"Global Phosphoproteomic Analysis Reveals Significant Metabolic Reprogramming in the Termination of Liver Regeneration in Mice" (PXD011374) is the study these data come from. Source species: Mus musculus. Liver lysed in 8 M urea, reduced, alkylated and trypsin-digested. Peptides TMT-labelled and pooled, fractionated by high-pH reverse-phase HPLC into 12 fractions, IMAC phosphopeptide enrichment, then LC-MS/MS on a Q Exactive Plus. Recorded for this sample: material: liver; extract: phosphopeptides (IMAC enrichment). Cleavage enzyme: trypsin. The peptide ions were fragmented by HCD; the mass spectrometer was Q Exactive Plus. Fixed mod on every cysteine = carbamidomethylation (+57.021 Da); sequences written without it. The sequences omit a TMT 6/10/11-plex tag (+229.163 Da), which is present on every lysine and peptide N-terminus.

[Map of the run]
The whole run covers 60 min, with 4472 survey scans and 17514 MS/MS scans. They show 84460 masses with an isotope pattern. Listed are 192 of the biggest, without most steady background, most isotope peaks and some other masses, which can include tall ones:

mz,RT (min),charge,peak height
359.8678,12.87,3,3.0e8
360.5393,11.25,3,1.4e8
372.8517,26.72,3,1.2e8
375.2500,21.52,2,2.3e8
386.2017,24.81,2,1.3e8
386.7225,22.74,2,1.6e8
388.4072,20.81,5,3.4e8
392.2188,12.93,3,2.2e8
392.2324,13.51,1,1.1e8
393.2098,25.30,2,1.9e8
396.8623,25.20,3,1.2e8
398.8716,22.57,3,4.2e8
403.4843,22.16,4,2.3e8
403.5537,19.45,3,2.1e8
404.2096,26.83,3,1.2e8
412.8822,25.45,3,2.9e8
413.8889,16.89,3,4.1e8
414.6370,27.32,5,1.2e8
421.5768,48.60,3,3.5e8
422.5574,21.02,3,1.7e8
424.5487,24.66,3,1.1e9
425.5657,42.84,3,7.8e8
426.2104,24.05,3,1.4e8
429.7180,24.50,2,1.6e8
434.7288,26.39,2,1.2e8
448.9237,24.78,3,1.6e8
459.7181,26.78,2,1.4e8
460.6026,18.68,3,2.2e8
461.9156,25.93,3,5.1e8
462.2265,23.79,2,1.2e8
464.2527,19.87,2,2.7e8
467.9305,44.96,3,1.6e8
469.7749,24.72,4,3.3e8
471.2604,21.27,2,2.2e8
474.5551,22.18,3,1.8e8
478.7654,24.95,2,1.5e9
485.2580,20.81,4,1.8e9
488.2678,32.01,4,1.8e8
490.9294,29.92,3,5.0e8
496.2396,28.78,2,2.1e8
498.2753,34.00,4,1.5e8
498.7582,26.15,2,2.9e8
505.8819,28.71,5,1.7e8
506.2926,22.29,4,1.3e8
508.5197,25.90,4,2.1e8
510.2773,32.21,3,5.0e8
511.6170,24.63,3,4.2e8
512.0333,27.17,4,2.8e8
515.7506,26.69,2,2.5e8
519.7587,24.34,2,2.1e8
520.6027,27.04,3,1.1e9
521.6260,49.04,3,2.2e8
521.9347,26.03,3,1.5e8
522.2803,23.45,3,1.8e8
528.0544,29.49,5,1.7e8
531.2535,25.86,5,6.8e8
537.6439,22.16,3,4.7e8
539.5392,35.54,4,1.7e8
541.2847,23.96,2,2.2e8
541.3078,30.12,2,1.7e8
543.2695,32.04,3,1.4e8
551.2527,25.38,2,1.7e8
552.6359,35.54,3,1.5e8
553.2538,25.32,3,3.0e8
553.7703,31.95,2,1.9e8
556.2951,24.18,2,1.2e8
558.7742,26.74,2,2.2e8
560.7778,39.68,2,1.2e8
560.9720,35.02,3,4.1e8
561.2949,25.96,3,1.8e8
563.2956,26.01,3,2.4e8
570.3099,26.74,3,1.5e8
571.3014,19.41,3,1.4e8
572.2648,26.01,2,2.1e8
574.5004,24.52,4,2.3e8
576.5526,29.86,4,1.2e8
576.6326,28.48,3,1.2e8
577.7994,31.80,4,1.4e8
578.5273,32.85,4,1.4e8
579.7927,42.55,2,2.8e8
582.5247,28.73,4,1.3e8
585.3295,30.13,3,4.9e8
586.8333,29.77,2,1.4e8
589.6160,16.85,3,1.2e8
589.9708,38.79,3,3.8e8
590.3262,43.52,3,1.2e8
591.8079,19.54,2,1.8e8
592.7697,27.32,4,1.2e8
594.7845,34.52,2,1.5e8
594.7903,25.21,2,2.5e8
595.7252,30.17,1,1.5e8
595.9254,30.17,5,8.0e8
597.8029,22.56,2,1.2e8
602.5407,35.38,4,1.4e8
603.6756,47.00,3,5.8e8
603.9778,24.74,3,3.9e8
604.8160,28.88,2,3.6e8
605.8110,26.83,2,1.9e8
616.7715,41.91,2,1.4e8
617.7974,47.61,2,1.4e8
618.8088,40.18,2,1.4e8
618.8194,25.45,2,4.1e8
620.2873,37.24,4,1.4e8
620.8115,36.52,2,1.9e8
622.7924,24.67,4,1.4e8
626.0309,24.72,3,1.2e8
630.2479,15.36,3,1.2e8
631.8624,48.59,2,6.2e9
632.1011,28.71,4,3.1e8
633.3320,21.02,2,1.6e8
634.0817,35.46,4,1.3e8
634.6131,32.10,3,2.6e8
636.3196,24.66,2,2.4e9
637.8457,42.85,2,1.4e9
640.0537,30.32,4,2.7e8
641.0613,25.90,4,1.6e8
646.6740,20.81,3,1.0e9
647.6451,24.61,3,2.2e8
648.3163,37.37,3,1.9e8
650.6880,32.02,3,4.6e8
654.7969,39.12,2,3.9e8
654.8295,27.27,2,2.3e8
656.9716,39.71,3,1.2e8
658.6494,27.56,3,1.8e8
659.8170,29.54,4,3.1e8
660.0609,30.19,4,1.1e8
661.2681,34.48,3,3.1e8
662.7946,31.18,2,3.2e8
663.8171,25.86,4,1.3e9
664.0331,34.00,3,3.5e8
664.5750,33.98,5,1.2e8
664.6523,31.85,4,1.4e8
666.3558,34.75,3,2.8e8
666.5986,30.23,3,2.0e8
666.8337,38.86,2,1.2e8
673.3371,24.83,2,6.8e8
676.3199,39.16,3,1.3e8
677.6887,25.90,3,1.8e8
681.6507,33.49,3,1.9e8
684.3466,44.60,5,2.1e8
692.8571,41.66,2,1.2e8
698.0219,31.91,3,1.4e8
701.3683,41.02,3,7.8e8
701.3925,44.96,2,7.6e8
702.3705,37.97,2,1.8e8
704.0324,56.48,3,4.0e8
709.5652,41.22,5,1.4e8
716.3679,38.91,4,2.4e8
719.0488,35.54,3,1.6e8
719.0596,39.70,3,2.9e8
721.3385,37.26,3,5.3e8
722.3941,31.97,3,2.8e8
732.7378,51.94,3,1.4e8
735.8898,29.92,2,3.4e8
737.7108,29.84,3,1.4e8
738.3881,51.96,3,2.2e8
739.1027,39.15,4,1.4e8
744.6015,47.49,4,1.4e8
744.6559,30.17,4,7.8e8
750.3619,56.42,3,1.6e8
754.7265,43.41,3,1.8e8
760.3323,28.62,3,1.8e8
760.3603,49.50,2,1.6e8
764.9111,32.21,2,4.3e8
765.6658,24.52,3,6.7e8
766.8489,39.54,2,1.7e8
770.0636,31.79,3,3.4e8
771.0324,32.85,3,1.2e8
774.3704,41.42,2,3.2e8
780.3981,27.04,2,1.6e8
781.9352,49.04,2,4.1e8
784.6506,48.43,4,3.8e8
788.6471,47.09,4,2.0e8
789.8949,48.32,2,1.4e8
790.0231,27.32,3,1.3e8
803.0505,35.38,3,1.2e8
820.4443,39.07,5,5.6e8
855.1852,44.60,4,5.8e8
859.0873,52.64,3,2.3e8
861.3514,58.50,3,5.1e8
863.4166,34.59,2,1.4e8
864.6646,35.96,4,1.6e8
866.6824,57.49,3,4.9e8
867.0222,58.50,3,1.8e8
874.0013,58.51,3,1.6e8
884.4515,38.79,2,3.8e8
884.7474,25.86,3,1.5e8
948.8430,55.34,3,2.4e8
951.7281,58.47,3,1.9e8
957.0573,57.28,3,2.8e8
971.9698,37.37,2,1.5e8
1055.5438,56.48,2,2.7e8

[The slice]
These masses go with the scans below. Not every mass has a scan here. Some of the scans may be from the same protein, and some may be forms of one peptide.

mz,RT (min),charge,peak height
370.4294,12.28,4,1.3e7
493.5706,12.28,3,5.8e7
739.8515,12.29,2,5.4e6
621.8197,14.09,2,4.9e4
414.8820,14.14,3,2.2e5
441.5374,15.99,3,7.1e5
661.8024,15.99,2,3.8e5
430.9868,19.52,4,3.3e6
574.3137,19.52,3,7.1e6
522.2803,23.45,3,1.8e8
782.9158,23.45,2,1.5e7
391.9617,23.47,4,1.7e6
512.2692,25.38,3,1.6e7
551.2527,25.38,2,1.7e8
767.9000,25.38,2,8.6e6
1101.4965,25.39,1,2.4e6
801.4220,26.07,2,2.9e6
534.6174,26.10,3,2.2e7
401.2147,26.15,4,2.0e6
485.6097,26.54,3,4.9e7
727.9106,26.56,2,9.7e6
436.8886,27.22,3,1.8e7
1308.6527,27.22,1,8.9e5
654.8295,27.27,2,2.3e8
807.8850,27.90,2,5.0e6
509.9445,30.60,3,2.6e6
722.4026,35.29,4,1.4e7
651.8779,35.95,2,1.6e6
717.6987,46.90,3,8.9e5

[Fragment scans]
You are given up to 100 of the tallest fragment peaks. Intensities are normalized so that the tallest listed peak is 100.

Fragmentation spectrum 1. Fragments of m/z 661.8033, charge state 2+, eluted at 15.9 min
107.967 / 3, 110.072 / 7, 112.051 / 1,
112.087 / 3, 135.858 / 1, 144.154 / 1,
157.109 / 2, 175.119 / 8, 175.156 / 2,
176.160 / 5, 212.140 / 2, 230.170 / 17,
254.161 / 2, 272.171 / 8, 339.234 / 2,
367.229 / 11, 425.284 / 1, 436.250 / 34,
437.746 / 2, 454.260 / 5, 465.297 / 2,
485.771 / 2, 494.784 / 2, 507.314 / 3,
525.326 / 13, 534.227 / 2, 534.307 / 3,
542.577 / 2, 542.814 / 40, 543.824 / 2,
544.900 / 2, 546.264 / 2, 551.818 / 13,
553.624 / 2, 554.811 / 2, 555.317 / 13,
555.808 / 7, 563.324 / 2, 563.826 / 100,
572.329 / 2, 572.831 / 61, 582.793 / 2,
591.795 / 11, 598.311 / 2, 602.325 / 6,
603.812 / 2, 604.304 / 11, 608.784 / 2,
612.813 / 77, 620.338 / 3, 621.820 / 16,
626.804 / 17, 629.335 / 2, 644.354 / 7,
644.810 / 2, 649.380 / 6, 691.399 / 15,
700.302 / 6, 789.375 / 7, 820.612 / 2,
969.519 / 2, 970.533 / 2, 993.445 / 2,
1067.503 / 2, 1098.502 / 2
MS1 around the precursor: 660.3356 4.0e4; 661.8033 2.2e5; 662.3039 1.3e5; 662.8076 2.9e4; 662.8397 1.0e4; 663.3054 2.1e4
ID: HS[Phospho]PS[Phospho]PRPR, 0.99
Matched peaks:
110.072  immonium H
112.087  immonium R-NH3
157.109  y1-H2O
175.119  y1
230.170  cleaved tag
254.161  y2-H2O
272.171  y2
339.234  a1
367.229  b1
436.250  b2-H3PO4
507.314  y4-H2O
525.326  y4
534.227  b2
612.813  parent-H3PO4++
691.399  y6-H3PO4
700.302  b4-H3PO4
789.375  y6

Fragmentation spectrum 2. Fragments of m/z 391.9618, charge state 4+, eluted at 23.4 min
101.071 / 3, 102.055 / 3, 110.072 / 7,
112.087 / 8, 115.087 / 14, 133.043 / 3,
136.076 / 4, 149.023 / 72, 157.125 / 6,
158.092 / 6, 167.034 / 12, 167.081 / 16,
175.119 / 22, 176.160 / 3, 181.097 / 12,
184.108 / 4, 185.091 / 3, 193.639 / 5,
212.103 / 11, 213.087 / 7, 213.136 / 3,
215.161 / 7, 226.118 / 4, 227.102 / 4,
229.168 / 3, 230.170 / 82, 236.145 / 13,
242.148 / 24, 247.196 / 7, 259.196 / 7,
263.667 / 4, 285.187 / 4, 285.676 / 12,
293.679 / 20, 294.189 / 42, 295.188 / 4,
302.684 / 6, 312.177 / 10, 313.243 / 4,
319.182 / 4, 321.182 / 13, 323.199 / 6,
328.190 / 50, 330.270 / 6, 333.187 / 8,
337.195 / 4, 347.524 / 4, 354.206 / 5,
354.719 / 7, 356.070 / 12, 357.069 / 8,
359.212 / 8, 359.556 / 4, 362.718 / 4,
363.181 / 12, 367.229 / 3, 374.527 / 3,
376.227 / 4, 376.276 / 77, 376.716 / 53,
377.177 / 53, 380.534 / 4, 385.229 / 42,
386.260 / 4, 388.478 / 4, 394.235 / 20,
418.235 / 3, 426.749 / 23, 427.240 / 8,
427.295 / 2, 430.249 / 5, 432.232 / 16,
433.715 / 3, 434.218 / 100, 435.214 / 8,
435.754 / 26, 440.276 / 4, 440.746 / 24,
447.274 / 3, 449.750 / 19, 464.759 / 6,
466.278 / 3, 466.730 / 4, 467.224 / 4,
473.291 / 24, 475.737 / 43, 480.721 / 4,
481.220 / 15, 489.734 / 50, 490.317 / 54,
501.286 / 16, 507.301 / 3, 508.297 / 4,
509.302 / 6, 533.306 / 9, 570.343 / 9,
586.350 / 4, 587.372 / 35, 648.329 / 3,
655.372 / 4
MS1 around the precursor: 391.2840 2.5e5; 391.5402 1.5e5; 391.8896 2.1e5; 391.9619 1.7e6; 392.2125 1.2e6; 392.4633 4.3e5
ID: EARS[Phospho]PQPNK, 0.99
Matched peaks:
101.071  immonium Q
102.055  immonium E
112.087  immonium R-NH3
230.170  cleaved tag
285.676  y3-NH3++
293.679  b3++
294.189  y3++
328.190  b4-H3PO4++
359.212  b1
376.276  y1
376.716  b5-H3PO4++
377.177  b4++
430.249  b2
440.746  b6-H3PO4++
473.291  y2-NH3
481.220  b6-NH3++
489.734  b6++
490.317  y2
570.343  y3-NH3
586.350  b3
587.372  y3
655.372  b4-H3PO4

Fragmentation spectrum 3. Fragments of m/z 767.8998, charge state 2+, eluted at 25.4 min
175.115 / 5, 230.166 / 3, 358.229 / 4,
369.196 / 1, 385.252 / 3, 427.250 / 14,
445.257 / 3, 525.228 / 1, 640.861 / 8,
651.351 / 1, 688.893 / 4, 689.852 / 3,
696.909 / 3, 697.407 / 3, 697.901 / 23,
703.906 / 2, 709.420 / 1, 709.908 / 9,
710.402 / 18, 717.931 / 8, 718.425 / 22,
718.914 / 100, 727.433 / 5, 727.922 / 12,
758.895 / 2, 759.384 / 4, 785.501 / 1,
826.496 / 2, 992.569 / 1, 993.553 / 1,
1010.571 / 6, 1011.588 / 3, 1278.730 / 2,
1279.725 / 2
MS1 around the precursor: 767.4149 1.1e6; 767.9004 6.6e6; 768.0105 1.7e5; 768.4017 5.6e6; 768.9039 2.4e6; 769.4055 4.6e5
ID: QS[Phospho]PSPSTRPIR, 0.90
Matched peaks:
358.229  b1
385.252  y3
427.250  b2-H3PO4
525.228  b2
718.914  parent-H3PO4++
758.895  parent-H2O++
759.384  parent-NH3++
826.496  y7
992.569  y9-H2O
993.553  y9-NH3
1010.571  y9

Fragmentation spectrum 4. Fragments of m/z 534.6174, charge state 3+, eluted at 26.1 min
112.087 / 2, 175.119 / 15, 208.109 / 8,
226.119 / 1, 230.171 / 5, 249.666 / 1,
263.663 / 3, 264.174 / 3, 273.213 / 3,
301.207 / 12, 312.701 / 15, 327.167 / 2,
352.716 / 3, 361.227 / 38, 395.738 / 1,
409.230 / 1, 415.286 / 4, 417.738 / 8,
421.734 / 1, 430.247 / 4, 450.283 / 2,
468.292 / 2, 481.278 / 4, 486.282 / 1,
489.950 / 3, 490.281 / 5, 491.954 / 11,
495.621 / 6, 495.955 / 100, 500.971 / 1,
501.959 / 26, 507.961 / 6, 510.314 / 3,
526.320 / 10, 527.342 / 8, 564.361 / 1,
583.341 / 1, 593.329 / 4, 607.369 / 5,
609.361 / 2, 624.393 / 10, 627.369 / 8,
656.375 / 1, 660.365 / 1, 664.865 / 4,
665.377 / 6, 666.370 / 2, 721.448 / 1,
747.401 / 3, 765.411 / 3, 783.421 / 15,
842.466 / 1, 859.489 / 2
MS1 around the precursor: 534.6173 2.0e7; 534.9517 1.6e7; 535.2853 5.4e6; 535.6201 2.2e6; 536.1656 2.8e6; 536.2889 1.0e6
ID: APQTSS[Phospho]PPPVRR, 0.98
Matched peaks:
112.087  immonium R-NH3
175.119  y1
226.119  int. PQ
230.171  cleaved tag
264.174  y4++
273.213  a1
301.207  b1
312.701  y5++
327.167  int. PQT
352.716  y6-NH3++
361.227  y6++
395.738  y7-H3PO4++
450.283  int. PPVR
501.959  parent-H3PO4+++
510.314  y4-NH3
526.320  b3
527.342  y4
607.369  y5-NH3
609.361  b4-H2O
624.393  y5
627.369  b4
665.377  b11-H3PO4++
721.448  y6
783.421  b6-H3PO4

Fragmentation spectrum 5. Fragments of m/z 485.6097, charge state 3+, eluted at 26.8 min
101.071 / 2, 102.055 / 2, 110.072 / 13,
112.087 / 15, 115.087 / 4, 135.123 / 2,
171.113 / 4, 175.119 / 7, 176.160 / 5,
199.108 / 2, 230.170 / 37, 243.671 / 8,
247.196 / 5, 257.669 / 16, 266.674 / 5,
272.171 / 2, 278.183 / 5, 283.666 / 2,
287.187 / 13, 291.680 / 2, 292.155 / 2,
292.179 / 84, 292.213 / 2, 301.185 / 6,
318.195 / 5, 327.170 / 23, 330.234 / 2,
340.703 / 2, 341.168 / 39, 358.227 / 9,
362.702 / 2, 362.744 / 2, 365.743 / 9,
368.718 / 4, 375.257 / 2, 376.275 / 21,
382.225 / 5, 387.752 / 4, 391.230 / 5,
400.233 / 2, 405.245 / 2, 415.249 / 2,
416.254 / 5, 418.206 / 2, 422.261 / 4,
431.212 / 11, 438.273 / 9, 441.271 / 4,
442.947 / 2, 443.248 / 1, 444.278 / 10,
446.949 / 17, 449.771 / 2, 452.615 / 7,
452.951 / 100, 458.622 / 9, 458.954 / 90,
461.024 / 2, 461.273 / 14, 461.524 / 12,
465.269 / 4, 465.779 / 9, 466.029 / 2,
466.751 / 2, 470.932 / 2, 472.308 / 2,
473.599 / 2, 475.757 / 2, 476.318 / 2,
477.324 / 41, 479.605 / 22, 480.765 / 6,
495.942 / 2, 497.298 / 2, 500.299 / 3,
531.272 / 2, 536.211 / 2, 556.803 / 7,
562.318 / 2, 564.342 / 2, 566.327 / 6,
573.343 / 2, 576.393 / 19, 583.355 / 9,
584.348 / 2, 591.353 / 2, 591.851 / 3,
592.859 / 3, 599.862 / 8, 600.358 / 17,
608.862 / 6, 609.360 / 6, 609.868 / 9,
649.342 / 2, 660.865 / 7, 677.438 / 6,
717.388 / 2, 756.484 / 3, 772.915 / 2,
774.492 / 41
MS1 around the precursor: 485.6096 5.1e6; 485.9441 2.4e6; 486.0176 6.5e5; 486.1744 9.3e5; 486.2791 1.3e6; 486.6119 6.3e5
ID: QRS[Phospho]PTVTK, 0.99
Matched peaks:
101.071  immonium Q
112.087  immonium R-NH3
171.113  int. PT-CO
199.108  int. PT
230.170  cleaved tag
257.669  b2++
292.179  b3-H3PO4++
330.234  a1
340.703  b4-H3PO4++
341.168  b3++
358.227  b1
376.275  y1
387.752  y5++
391.230  b5-H3PO4++
422.261  y6-H3PO4++
431.212  b5-H2O++
452.951  parent-H3PO4+++
477.324  y2
479.605  parent-H2O+++
531.272  b7-H2O++
576.393  y3
583.355  b3-H3PO4
677.438  y4
756.484  y5-H2O
774.492  y5

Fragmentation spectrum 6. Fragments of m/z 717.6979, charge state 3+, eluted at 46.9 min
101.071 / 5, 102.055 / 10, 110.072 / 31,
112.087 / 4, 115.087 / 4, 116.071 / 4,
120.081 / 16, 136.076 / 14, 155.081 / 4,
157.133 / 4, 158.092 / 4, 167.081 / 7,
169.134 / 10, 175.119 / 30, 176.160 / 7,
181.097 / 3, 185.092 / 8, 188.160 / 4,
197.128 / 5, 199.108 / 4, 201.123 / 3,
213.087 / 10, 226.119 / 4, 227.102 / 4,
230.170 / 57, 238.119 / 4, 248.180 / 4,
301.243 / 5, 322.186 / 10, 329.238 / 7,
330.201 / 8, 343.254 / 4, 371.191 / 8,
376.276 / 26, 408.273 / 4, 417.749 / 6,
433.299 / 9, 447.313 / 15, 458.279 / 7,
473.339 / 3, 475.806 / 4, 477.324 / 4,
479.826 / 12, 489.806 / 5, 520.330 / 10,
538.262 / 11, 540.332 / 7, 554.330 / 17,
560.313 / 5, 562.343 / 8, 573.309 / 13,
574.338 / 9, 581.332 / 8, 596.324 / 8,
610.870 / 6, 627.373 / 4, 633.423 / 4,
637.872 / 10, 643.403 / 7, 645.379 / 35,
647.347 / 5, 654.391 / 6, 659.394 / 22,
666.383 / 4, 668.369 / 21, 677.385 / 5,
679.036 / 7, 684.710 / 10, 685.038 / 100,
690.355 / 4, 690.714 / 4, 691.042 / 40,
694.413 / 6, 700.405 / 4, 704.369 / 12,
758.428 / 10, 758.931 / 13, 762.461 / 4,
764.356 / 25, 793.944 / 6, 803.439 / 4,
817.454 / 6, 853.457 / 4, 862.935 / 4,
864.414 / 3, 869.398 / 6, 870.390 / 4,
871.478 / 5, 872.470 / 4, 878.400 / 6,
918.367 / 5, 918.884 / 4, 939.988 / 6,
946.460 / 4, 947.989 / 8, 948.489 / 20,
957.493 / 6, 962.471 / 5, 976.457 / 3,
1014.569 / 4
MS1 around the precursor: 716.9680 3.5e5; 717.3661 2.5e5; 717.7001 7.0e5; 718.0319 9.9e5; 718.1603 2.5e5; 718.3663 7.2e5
ID: VEKYEIS[Phospho]PEAYER, 0.99
Matched peaks:
102.055  immonium E
112.087  immonium R-NH3
136.076  immonium Y
158.092  y1-NH3
175.119  y1
230.170  cleaved tag
301.243  a1
329.238  b1
408.273  b3++
458.279  b2
489.806  b4++
538.262  y4
554.330  b5++
610.870  b6++
645.379  b7-H3PO4++
685.038  parent-H3PO4+++
758.428  b9-H3PO4++
758.931  b9-H3PO4++ iso1
764.356  y6
793.944  b10-H3PO4++
862.935  y12-H3PO4++
946.460  y8-H3PO4

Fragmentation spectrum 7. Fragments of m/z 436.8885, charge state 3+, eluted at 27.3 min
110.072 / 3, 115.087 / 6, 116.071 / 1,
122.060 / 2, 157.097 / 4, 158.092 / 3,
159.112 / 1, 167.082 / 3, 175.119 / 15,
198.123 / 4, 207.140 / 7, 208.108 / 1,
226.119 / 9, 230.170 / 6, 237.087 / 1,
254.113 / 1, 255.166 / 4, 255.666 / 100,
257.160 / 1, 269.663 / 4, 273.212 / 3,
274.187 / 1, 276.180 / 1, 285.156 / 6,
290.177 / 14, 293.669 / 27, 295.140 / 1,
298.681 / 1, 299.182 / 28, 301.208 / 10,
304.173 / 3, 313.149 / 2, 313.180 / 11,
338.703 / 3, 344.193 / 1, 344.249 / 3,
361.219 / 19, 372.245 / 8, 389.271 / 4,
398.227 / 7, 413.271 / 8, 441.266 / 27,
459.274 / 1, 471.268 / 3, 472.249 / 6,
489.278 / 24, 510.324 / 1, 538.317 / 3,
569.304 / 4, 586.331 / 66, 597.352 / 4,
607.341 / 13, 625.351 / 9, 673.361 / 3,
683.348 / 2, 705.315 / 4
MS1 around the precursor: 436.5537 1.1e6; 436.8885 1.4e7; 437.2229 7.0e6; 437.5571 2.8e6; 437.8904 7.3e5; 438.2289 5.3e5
ID: AAS[Phospho]PSPQSVR, 0.98
Matched peaks:
158.092  y1-NH3
175.119  y1
198.123  int. PQ-CO
226.119  int. PQ
230.170  cleaved tag
257.160  y2-NH3
273.212  a1
274.187  y2
285.156  y5-NH3++
293.669  y5++
295.140  int. SPQ-H2O
301.208  b1
313.149  int. SPQ
344.193  y3-NH3
344.249  a2
361.219  y3
372.245  b2
441.266  b3-H3PO4
471.268  y4-H2O
472.249  y4-NH3
489.278  y4
538.317  b4-H3PO4
569.304  y5-NH3
586.331  y5
625.351  b5-H3PO4
673.361  y6
705.315  b5-H2O

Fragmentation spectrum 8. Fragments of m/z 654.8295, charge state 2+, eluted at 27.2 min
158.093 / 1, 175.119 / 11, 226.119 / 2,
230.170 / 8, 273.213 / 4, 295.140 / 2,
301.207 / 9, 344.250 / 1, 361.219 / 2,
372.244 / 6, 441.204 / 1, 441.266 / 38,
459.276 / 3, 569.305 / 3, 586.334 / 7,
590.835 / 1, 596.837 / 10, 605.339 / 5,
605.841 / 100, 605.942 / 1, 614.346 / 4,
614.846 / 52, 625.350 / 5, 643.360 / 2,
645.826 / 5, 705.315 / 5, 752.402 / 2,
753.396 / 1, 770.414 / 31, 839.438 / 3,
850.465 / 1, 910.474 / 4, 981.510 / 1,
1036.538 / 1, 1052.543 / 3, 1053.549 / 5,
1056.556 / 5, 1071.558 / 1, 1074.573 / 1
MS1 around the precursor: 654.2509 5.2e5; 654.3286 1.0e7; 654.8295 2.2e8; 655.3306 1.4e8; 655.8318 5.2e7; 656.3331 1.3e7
The same neutral mass as scan 7, at another charge and at about the same time. Shared peaks include that scan's b1, b2, y1, y3 and y5.
ID: AAS[Phospho]PSPQSVR, 0.99
Matched peaks:
158.093  y1-NH3
175.119  y1
226.119  int. PQ
230.170  cleaved tag
273.213  a1
301.207  b1
344.250  a2
361.219  y3
372.244  b2
441.266  b3-H3PO4
569.305  y5-NH3
586.334  y5
605.841  parent-H3PO4++
625.350  b5-H3PO4
645.826  parent-H2O++
705.315  b5-H2O
752.402  y7-H2O
753.396  y7-NH3
770.414  y7
839.438  y8-H3PO4
850.465  b7-H3PO4
910.474  y9-H3PO4

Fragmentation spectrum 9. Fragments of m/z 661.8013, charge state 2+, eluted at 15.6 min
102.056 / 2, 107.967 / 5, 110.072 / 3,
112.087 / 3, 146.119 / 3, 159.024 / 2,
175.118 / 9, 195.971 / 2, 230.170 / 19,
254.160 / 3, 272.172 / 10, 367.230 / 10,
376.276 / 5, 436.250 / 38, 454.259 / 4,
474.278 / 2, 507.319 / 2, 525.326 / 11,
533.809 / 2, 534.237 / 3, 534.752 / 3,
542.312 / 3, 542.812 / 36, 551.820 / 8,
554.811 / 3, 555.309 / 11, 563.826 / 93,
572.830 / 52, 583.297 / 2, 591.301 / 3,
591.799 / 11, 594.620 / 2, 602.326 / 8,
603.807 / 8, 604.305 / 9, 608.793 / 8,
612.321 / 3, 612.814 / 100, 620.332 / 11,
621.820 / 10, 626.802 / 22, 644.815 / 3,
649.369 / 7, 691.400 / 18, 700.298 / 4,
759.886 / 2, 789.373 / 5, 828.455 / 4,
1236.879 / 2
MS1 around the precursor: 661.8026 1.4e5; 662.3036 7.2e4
The same precursor as scan 1 and at about the same time. Recurring here: that scan's b1, b2, y1, y2, y4 and y6.
ID: HS[Phospho]PS[Phospho]PRPR, 0.99
Matched peaks:
110.072  immonium H
112.087  immonium R-NH3
175.118  y1
230.170  cleaved tag
254.160  y2-H2O
272.172  y2
367.230  b1
436.250  b2-H3PO4
525.326  y4
534.237  b2
612.814  parent-H3PO4++
691.400  y6-H3PO4
700.298  b4-H3PO4
789.373  y6

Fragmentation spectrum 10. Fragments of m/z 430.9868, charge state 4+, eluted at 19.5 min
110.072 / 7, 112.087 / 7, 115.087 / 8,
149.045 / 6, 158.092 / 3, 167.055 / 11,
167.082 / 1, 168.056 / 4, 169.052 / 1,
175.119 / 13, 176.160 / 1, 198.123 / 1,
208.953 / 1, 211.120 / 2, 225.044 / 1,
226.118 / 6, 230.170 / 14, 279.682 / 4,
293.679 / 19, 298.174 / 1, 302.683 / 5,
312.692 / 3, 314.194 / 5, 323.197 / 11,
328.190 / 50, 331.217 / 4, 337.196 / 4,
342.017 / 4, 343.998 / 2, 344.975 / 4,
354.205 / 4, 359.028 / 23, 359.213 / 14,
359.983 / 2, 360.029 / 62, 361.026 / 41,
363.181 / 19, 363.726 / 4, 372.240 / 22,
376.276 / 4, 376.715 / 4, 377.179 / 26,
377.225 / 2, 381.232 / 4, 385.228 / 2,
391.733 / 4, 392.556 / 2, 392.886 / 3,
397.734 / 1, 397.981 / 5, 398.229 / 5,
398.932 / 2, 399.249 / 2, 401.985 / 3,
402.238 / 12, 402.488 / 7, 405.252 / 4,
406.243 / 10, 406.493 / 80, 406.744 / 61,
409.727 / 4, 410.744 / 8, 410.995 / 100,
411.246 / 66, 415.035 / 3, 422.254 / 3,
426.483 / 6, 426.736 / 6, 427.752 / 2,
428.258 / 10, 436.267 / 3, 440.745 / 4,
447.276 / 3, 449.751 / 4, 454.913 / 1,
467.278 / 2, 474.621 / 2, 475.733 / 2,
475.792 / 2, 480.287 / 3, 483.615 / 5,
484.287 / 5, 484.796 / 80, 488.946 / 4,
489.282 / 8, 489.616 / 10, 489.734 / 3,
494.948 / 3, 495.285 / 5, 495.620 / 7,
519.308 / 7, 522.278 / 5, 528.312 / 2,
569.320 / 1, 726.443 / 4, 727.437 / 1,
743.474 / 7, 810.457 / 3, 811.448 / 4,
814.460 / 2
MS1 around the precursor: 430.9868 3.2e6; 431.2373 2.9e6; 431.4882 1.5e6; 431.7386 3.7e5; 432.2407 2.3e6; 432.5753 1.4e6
Compared with scan 2, the neutral mass is about 156.10 Da heavier. The peaks in common include scan 2's b1, b3++, b4++ and b6++. Shifted by that mass, divided by the ion's charge: that scan's y3 to 743.474 (y4 here), y3++ to 372.240 (y4++ here).
ID: EARS[Phospho]PQPNKR, 0.98
Matched peaks:
112.087  immonium R-NH3
158.092  y1-NH3
175.119  y1
230.170  cleaved tag
293.679  b3++
328.190  b4-H3PO4++
331.217  a1
359.213  b1
363.726  y4-NH3++
372.240  y4++
376.715  b5-H3PO4++
377.179  b4++
406.493  parent-H3PO4++++
406.744  parent-H3PO4++++ iso1
426.483  parent-H2O++++
426.736  parent-H2O++++ iso1
427.752  y5-NH3++
436.267  y5++
440.745  b6-H3PO4++
454.913  y9+++
484.796  y6++
489.734  b6++
519.308  y7-H3PO4++
569.320  b3-NH3
726.443  y4-NH3
743.474  y4

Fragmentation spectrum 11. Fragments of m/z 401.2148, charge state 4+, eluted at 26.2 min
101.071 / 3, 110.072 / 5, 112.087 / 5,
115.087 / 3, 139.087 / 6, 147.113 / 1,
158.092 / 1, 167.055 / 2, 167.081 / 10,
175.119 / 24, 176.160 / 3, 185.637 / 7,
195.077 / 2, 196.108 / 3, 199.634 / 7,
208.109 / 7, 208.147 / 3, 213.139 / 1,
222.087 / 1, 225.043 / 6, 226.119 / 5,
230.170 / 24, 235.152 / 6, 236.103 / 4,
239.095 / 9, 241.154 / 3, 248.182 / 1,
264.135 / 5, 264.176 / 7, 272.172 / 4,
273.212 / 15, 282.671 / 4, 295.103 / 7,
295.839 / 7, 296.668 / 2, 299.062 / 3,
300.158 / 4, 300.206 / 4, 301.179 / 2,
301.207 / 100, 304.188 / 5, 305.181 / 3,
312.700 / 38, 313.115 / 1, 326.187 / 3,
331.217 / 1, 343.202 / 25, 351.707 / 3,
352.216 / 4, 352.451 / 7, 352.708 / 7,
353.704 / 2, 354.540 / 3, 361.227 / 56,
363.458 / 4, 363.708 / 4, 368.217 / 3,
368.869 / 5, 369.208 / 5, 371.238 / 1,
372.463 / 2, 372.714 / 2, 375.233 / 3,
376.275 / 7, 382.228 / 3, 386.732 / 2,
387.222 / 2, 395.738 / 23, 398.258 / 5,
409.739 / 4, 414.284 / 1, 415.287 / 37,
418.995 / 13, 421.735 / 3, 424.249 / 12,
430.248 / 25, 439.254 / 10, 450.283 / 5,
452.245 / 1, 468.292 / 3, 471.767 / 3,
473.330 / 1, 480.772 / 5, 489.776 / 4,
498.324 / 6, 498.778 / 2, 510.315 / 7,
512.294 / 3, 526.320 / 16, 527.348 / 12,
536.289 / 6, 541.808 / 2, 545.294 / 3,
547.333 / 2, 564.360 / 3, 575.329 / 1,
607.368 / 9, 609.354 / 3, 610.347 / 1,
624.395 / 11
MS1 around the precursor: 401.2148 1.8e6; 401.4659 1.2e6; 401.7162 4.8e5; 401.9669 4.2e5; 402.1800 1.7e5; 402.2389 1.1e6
The same neutral mass as scan 4, in a different charge state and at about the same time. Shared peaks include that scan's b1, b3, y1, y4++, y5, y5++ and y6++.
ID: APQTSS[Phospho]PPPVRR, 0.98
Matched peaks:
101.071  immonium Q
112.087  immonium R-NH3
158.092  y1-NH3
175.119  y1
226.119  int. PQ
230.170  cleaved tag
241.154  y6+++
264.176  y4++
273.212  a1
301.207  b1
304.188  y5-NH3++
312.700  y5++
331.217  y2
361.227  y6++
395.738  y7-H3PO4++
398.258  b2
439.254  y8-H3PO4++
450.283  int. PPVR
489.776  y9-H3PO4++
498.324  a3
510.315  y4-NH3
526.320  b3
547.333  int. PPPVR
607.368  y5-NH3
609.354  b4-H2O
624.395  y5

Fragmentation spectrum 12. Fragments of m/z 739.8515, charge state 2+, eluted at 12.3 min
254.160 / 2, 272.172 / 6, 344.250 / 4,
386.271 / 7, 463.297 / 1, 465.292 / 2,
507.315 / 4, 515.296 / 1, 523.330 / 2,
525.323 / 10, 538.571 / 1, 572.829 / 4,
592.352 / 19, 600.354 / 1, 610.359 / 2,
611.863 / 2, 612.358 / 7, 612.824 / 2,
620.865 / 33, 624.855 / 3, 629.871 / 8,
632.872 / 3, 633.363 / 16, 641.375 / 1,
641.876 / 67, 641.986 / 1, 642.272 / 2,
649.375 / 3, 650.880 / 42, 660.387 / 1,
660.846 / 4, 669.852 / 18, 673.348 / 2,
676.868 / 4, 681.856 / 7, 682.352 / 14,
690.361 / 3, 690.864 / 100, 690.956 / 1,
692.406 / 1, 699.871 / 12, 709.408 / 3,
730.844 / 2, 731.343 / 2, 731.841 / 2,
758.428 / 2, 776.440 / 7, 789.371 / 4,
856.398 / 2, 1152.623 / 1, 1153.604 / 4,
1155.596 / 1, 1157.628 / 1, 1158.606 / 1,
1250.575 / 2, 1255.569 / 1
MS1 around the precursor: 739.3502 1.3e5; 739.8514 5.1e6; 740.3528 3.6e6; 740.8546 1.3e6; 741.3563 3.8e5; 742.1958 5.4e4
Relative to scan 1, the neutral mass is about 156.10 Da heavier. The peaks in common include scan 1's y2, y4 and y6. Moved by the same mass: scan 1's b1 to 523.330 (b2 here).
ID: RHS[Phospho]PS[Phospho]PRPR, 0.99
Matched peaks:
254.160  y2-H2O
272.172  y2
386.271  b1
507.315  y4-H2O
523.330  b2
525.323  y4
592.352  b3-H3PO4
690.864  parent-H3PO4++
730.844  parent-H2O++
731.343  parent-NH3++
731.841  parent-NH3++ iso1
789.371  y6
856.398  b5-H3PO4

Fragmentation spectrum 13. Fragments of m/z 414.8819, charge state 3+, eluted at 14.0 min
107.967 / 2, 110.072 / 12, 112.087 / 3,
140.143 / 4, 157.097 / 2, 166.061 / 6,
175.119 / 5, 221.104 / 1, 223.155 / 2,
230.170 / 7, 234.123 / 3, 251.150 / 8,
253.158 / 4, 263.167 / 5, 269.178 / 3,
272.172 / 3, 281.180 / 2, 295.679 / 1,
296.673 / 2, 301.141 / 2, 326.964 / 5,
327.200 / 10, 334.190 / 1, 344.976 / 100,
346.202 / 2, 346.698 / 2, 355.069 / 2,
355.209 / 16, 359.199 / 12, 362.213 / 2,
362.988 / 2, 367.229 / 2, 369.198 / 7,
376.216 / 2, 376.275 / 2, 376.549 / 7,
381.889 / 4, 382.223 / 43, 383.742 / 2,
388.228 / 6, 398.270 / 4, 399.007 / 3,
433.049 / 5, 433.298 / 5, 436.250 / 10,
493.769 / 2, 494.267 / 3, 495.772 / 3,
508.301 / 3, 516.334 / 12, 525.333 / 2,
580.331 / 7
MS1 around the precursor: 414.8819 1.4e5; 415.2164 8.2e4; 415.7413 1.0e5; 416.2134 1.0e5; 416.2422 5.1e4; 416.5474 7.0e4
Against scan 9, this peptide measures about 79.96 Da lighter. Recurring here: that scan's b1, y1 and y2.
ID: HS[Phospho]PSPRPR, 0.95
Matched peaks:
110.072  immonium H
112.087  immonium R-NH3
175.119  y1
230.170  cleaved tag
263.167  y4++
272.172  y2
346.202  y6-H2O++
346.698  y6-NH3++
355.209  y6++
359.199  b5-H3PO4++
367.229  b1
382.223  parent-H3PO4+++
436.250  b2-H3PO4
508.301  y4-NH3

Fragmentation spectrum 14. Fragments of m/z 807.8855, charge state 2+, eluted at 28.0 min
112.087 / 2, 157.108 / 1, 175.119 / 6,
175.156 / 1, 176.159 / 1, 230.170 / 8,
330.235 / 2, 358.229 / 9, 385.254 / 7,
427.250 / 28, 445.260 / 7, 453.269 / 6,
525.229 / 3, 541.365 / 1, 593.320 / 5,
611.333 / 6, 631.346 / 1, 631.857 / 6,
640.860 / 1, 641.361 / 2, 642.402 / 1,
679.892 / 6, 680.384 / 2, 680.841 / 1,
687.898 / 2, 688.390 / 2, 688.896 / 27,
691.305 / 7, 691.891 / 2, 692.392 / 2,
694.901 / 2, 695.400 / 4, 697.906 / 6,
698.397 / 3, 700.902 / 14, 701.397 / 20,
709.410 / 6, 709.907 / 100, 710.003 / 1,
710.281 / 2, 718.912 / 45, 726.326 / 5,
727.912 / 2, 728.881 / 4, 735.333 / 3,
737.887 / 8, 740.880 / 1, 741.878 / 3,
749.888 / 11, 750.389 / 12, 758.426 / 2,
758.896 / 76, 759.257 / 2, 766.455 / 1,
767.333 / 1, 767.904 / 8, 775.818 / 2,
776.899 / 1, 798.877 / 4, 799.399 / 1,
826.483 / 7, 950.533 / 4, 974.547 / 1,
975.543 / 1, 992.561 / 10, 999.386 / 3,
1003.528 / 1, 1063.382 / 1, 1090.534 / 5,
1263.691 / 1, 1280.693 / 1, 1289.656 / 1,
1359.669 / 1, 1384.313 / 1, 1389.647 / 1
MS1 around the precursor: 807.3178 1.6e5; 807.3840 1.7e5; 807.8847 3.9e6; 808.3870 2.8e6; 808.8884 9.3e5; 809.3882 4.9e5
Compared with scan 3, this peptide measures about 79.97 Da heavier. The peaks in common include that scan's b1, b2, y3 and y7. Shifted by that mass: that scan's y9 to 1090.534.
ID: QS[Phospho]PS[Phospho]PSTRPIR, 0.65 or QS[Phospho]PSPS[Phospho]TRPIR, 0.30
Matched peaks, taking the likeliest candidate:
112.087  immonium R-NH3
157.108  y1-H2O
175.119  y1
230.170  cleaved tag
330.235  a1
358.229  b1
385.254  y3
427.250  b2-H3PO4
525.229  b2
541.365  y4
642.402  y5
691.305  b4-H3PO4
758.896  parent-H3PO4++
798.877  parent-H2O++
826.483  y7
992.561  y9-H3PO4
1090.534  y9

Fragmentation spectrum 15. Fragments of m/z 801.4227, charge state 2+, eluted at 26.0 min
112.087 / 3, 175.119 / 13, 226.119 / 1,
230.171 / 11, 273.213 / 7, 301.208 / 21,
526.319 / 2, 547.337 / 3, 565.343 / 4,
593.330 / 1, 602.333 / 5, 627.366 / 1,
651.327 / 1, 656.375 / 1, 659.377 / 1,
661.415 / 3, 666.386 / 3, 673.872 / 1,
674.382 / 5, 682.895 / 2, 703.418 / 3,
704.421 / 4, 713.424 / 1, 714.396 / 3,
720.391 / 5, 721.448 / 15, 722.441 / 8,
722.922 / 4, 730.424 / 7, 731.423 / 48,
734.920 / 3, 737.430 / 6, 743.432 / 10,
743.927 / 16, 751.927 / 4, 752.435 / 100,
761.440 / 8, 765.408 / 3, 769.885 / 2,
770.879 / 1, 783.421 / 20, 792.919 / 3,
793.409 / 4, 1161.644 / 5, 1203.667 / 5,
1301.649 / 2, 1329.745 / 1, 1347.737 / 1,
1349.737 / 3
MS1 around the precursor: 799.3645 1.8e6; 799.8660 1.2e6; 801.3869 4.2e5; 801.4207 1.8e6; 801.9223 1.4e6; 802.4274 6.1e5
Same neutral mass as scan 4, in a different charge state and at about the same time. Shared peaks include that scan's b1, b3, b4, y1 and y6.
ID: APQTSS[Phospho]PPPVRR, 0.98
Matched peaks:
112.087  immonium R-NH3
175.119  y1
226.119  int. PQ
230.171  cleaved tag
273.213  a1
301.208  b1
526.319  b3
547.337  int. PPPVR
602.333  y11-H3PO4++
627.366  b4
651.327  y11++
704.421  y6-NH3
714.396  b5
721.448  y6
752.435  parent-H3PO4++
783.421  b6-H3PO4
1203.667  y11-H3PO4
1301.649  y11
1329.745  b11-H3PO4

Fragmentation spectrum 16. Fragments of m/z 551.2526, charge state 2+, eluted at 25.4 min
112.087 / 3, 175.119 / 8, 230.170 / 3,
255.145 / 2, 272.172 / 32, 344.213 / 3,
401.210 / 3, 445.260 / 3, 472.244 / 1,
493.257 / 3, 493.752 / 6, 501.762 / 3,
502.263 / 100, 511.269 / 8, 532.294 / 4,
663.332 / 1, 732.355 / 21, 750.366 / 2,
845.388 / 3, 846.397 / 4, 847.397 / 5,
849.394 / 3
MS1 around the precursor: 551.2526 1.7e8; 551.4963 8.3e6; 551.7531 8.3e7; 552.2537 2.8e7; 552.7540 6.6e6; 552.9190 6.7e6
ID: NTSMS[Phospho]PR, 0.99
Matched peaks:
112.087  immonium R-NH3
175.119  y1
230.170  cleaved tag
255.145  y2-NH3
272.172  y2
344.213  b1
445.260  b2
502.263  parent-H3PO4++
532.294  b3
663.332  b4
732.355  b5-H3PO4

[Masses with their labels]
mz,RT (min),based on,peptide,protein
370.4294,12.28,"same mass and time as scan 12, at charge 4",RHS[Phospho]PS[Phospho]PRPR,Srrm1
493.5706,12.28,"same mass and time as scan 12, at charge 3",RHS[Phospho]PS[Phospho]PRPR,Srrm1
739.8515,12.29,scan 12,RHS[Phospho]PS[Phospho]PRPR,Srrm1
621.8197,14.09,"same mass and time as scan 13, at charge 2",HS[Phospho]PSPRPR,Srrm1
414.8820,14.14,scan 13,HS[Phospho]PSPRPR,Srrm1
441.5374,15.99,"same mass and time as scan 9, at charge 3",HS[Phospho]PS[Phospho]PRPR,Srrm1
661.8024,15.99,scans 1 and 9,HS[Phospho]PS[Phospho]PRPR,Srrm1
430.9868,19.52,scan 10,EARS[Phospho]PQPNKR,Srrm1
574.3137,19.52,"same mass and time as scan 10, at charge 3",EARS[Phospho]PQPNKR,Srrm1
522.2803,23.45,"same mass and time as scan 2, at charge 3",EARS[Phospho]PQPNK,Srrm1
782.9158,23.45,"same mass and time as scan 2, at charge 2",EARS[Phospho]PQPNK,Srrm1
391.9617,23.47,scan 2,EARS[Phospho]PQPNK,Srrm1
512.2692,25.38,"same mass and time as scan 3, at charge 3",QS[Phospho]PSPSTRPIR,Srrm1
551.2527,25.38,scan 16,NTSMS[Phospho]PR,Ube2j1
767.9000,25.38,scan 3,QS[Phospho]PSPSTRPIR,Srrm1
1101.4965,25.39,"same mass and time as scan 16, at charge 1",NTSMS[Phospho]PR,Ube2j1
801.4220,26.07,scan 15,APQTSS[Phospho]PPPVRR,Srrm1
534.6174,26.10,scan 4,APQTSS[Phospho]PPPVRR,Srrm1
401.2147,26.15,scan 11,APQTSS[Phospho]PPPVRR,Srrm1
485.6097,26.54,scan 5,QRS[Phospho]PTVTK,Srrm1
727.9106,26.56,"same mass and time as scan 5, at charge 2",QRS[Phospho]PTVTK,Srrm1
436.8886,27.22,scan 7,AAS[Phospho]PSPQSVR,Srrm1
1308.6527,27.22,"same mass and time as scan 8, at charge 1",AAS[Phospho]PSPQSVR,Srrm1
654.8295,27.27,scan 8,AAS[Phospho]PSPQSVR,Srrm1
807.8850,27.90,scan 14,QS[Phospho]PS[Phospho]PSTRPIR (site uncertain),Srrm1
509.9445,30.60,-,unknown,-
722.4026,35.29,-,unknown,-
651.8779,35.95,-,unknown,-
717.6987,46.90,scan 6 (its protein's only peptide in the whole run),VEKYEIS[Phospho]PEAYER,Tbcb (rests on one peptide)

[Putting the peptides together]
- Scans 1, 2, 3, 4, 5, 7, 8, 9, 10, 11, 12, 13, 14 and 15: 8 peptides of Serine/arginine repetitive matrix protein 1 (Srrm1, Q52KI8). These scans cover residues 662-669, 691-720, 730-740 and 777-786 of its 946 residues.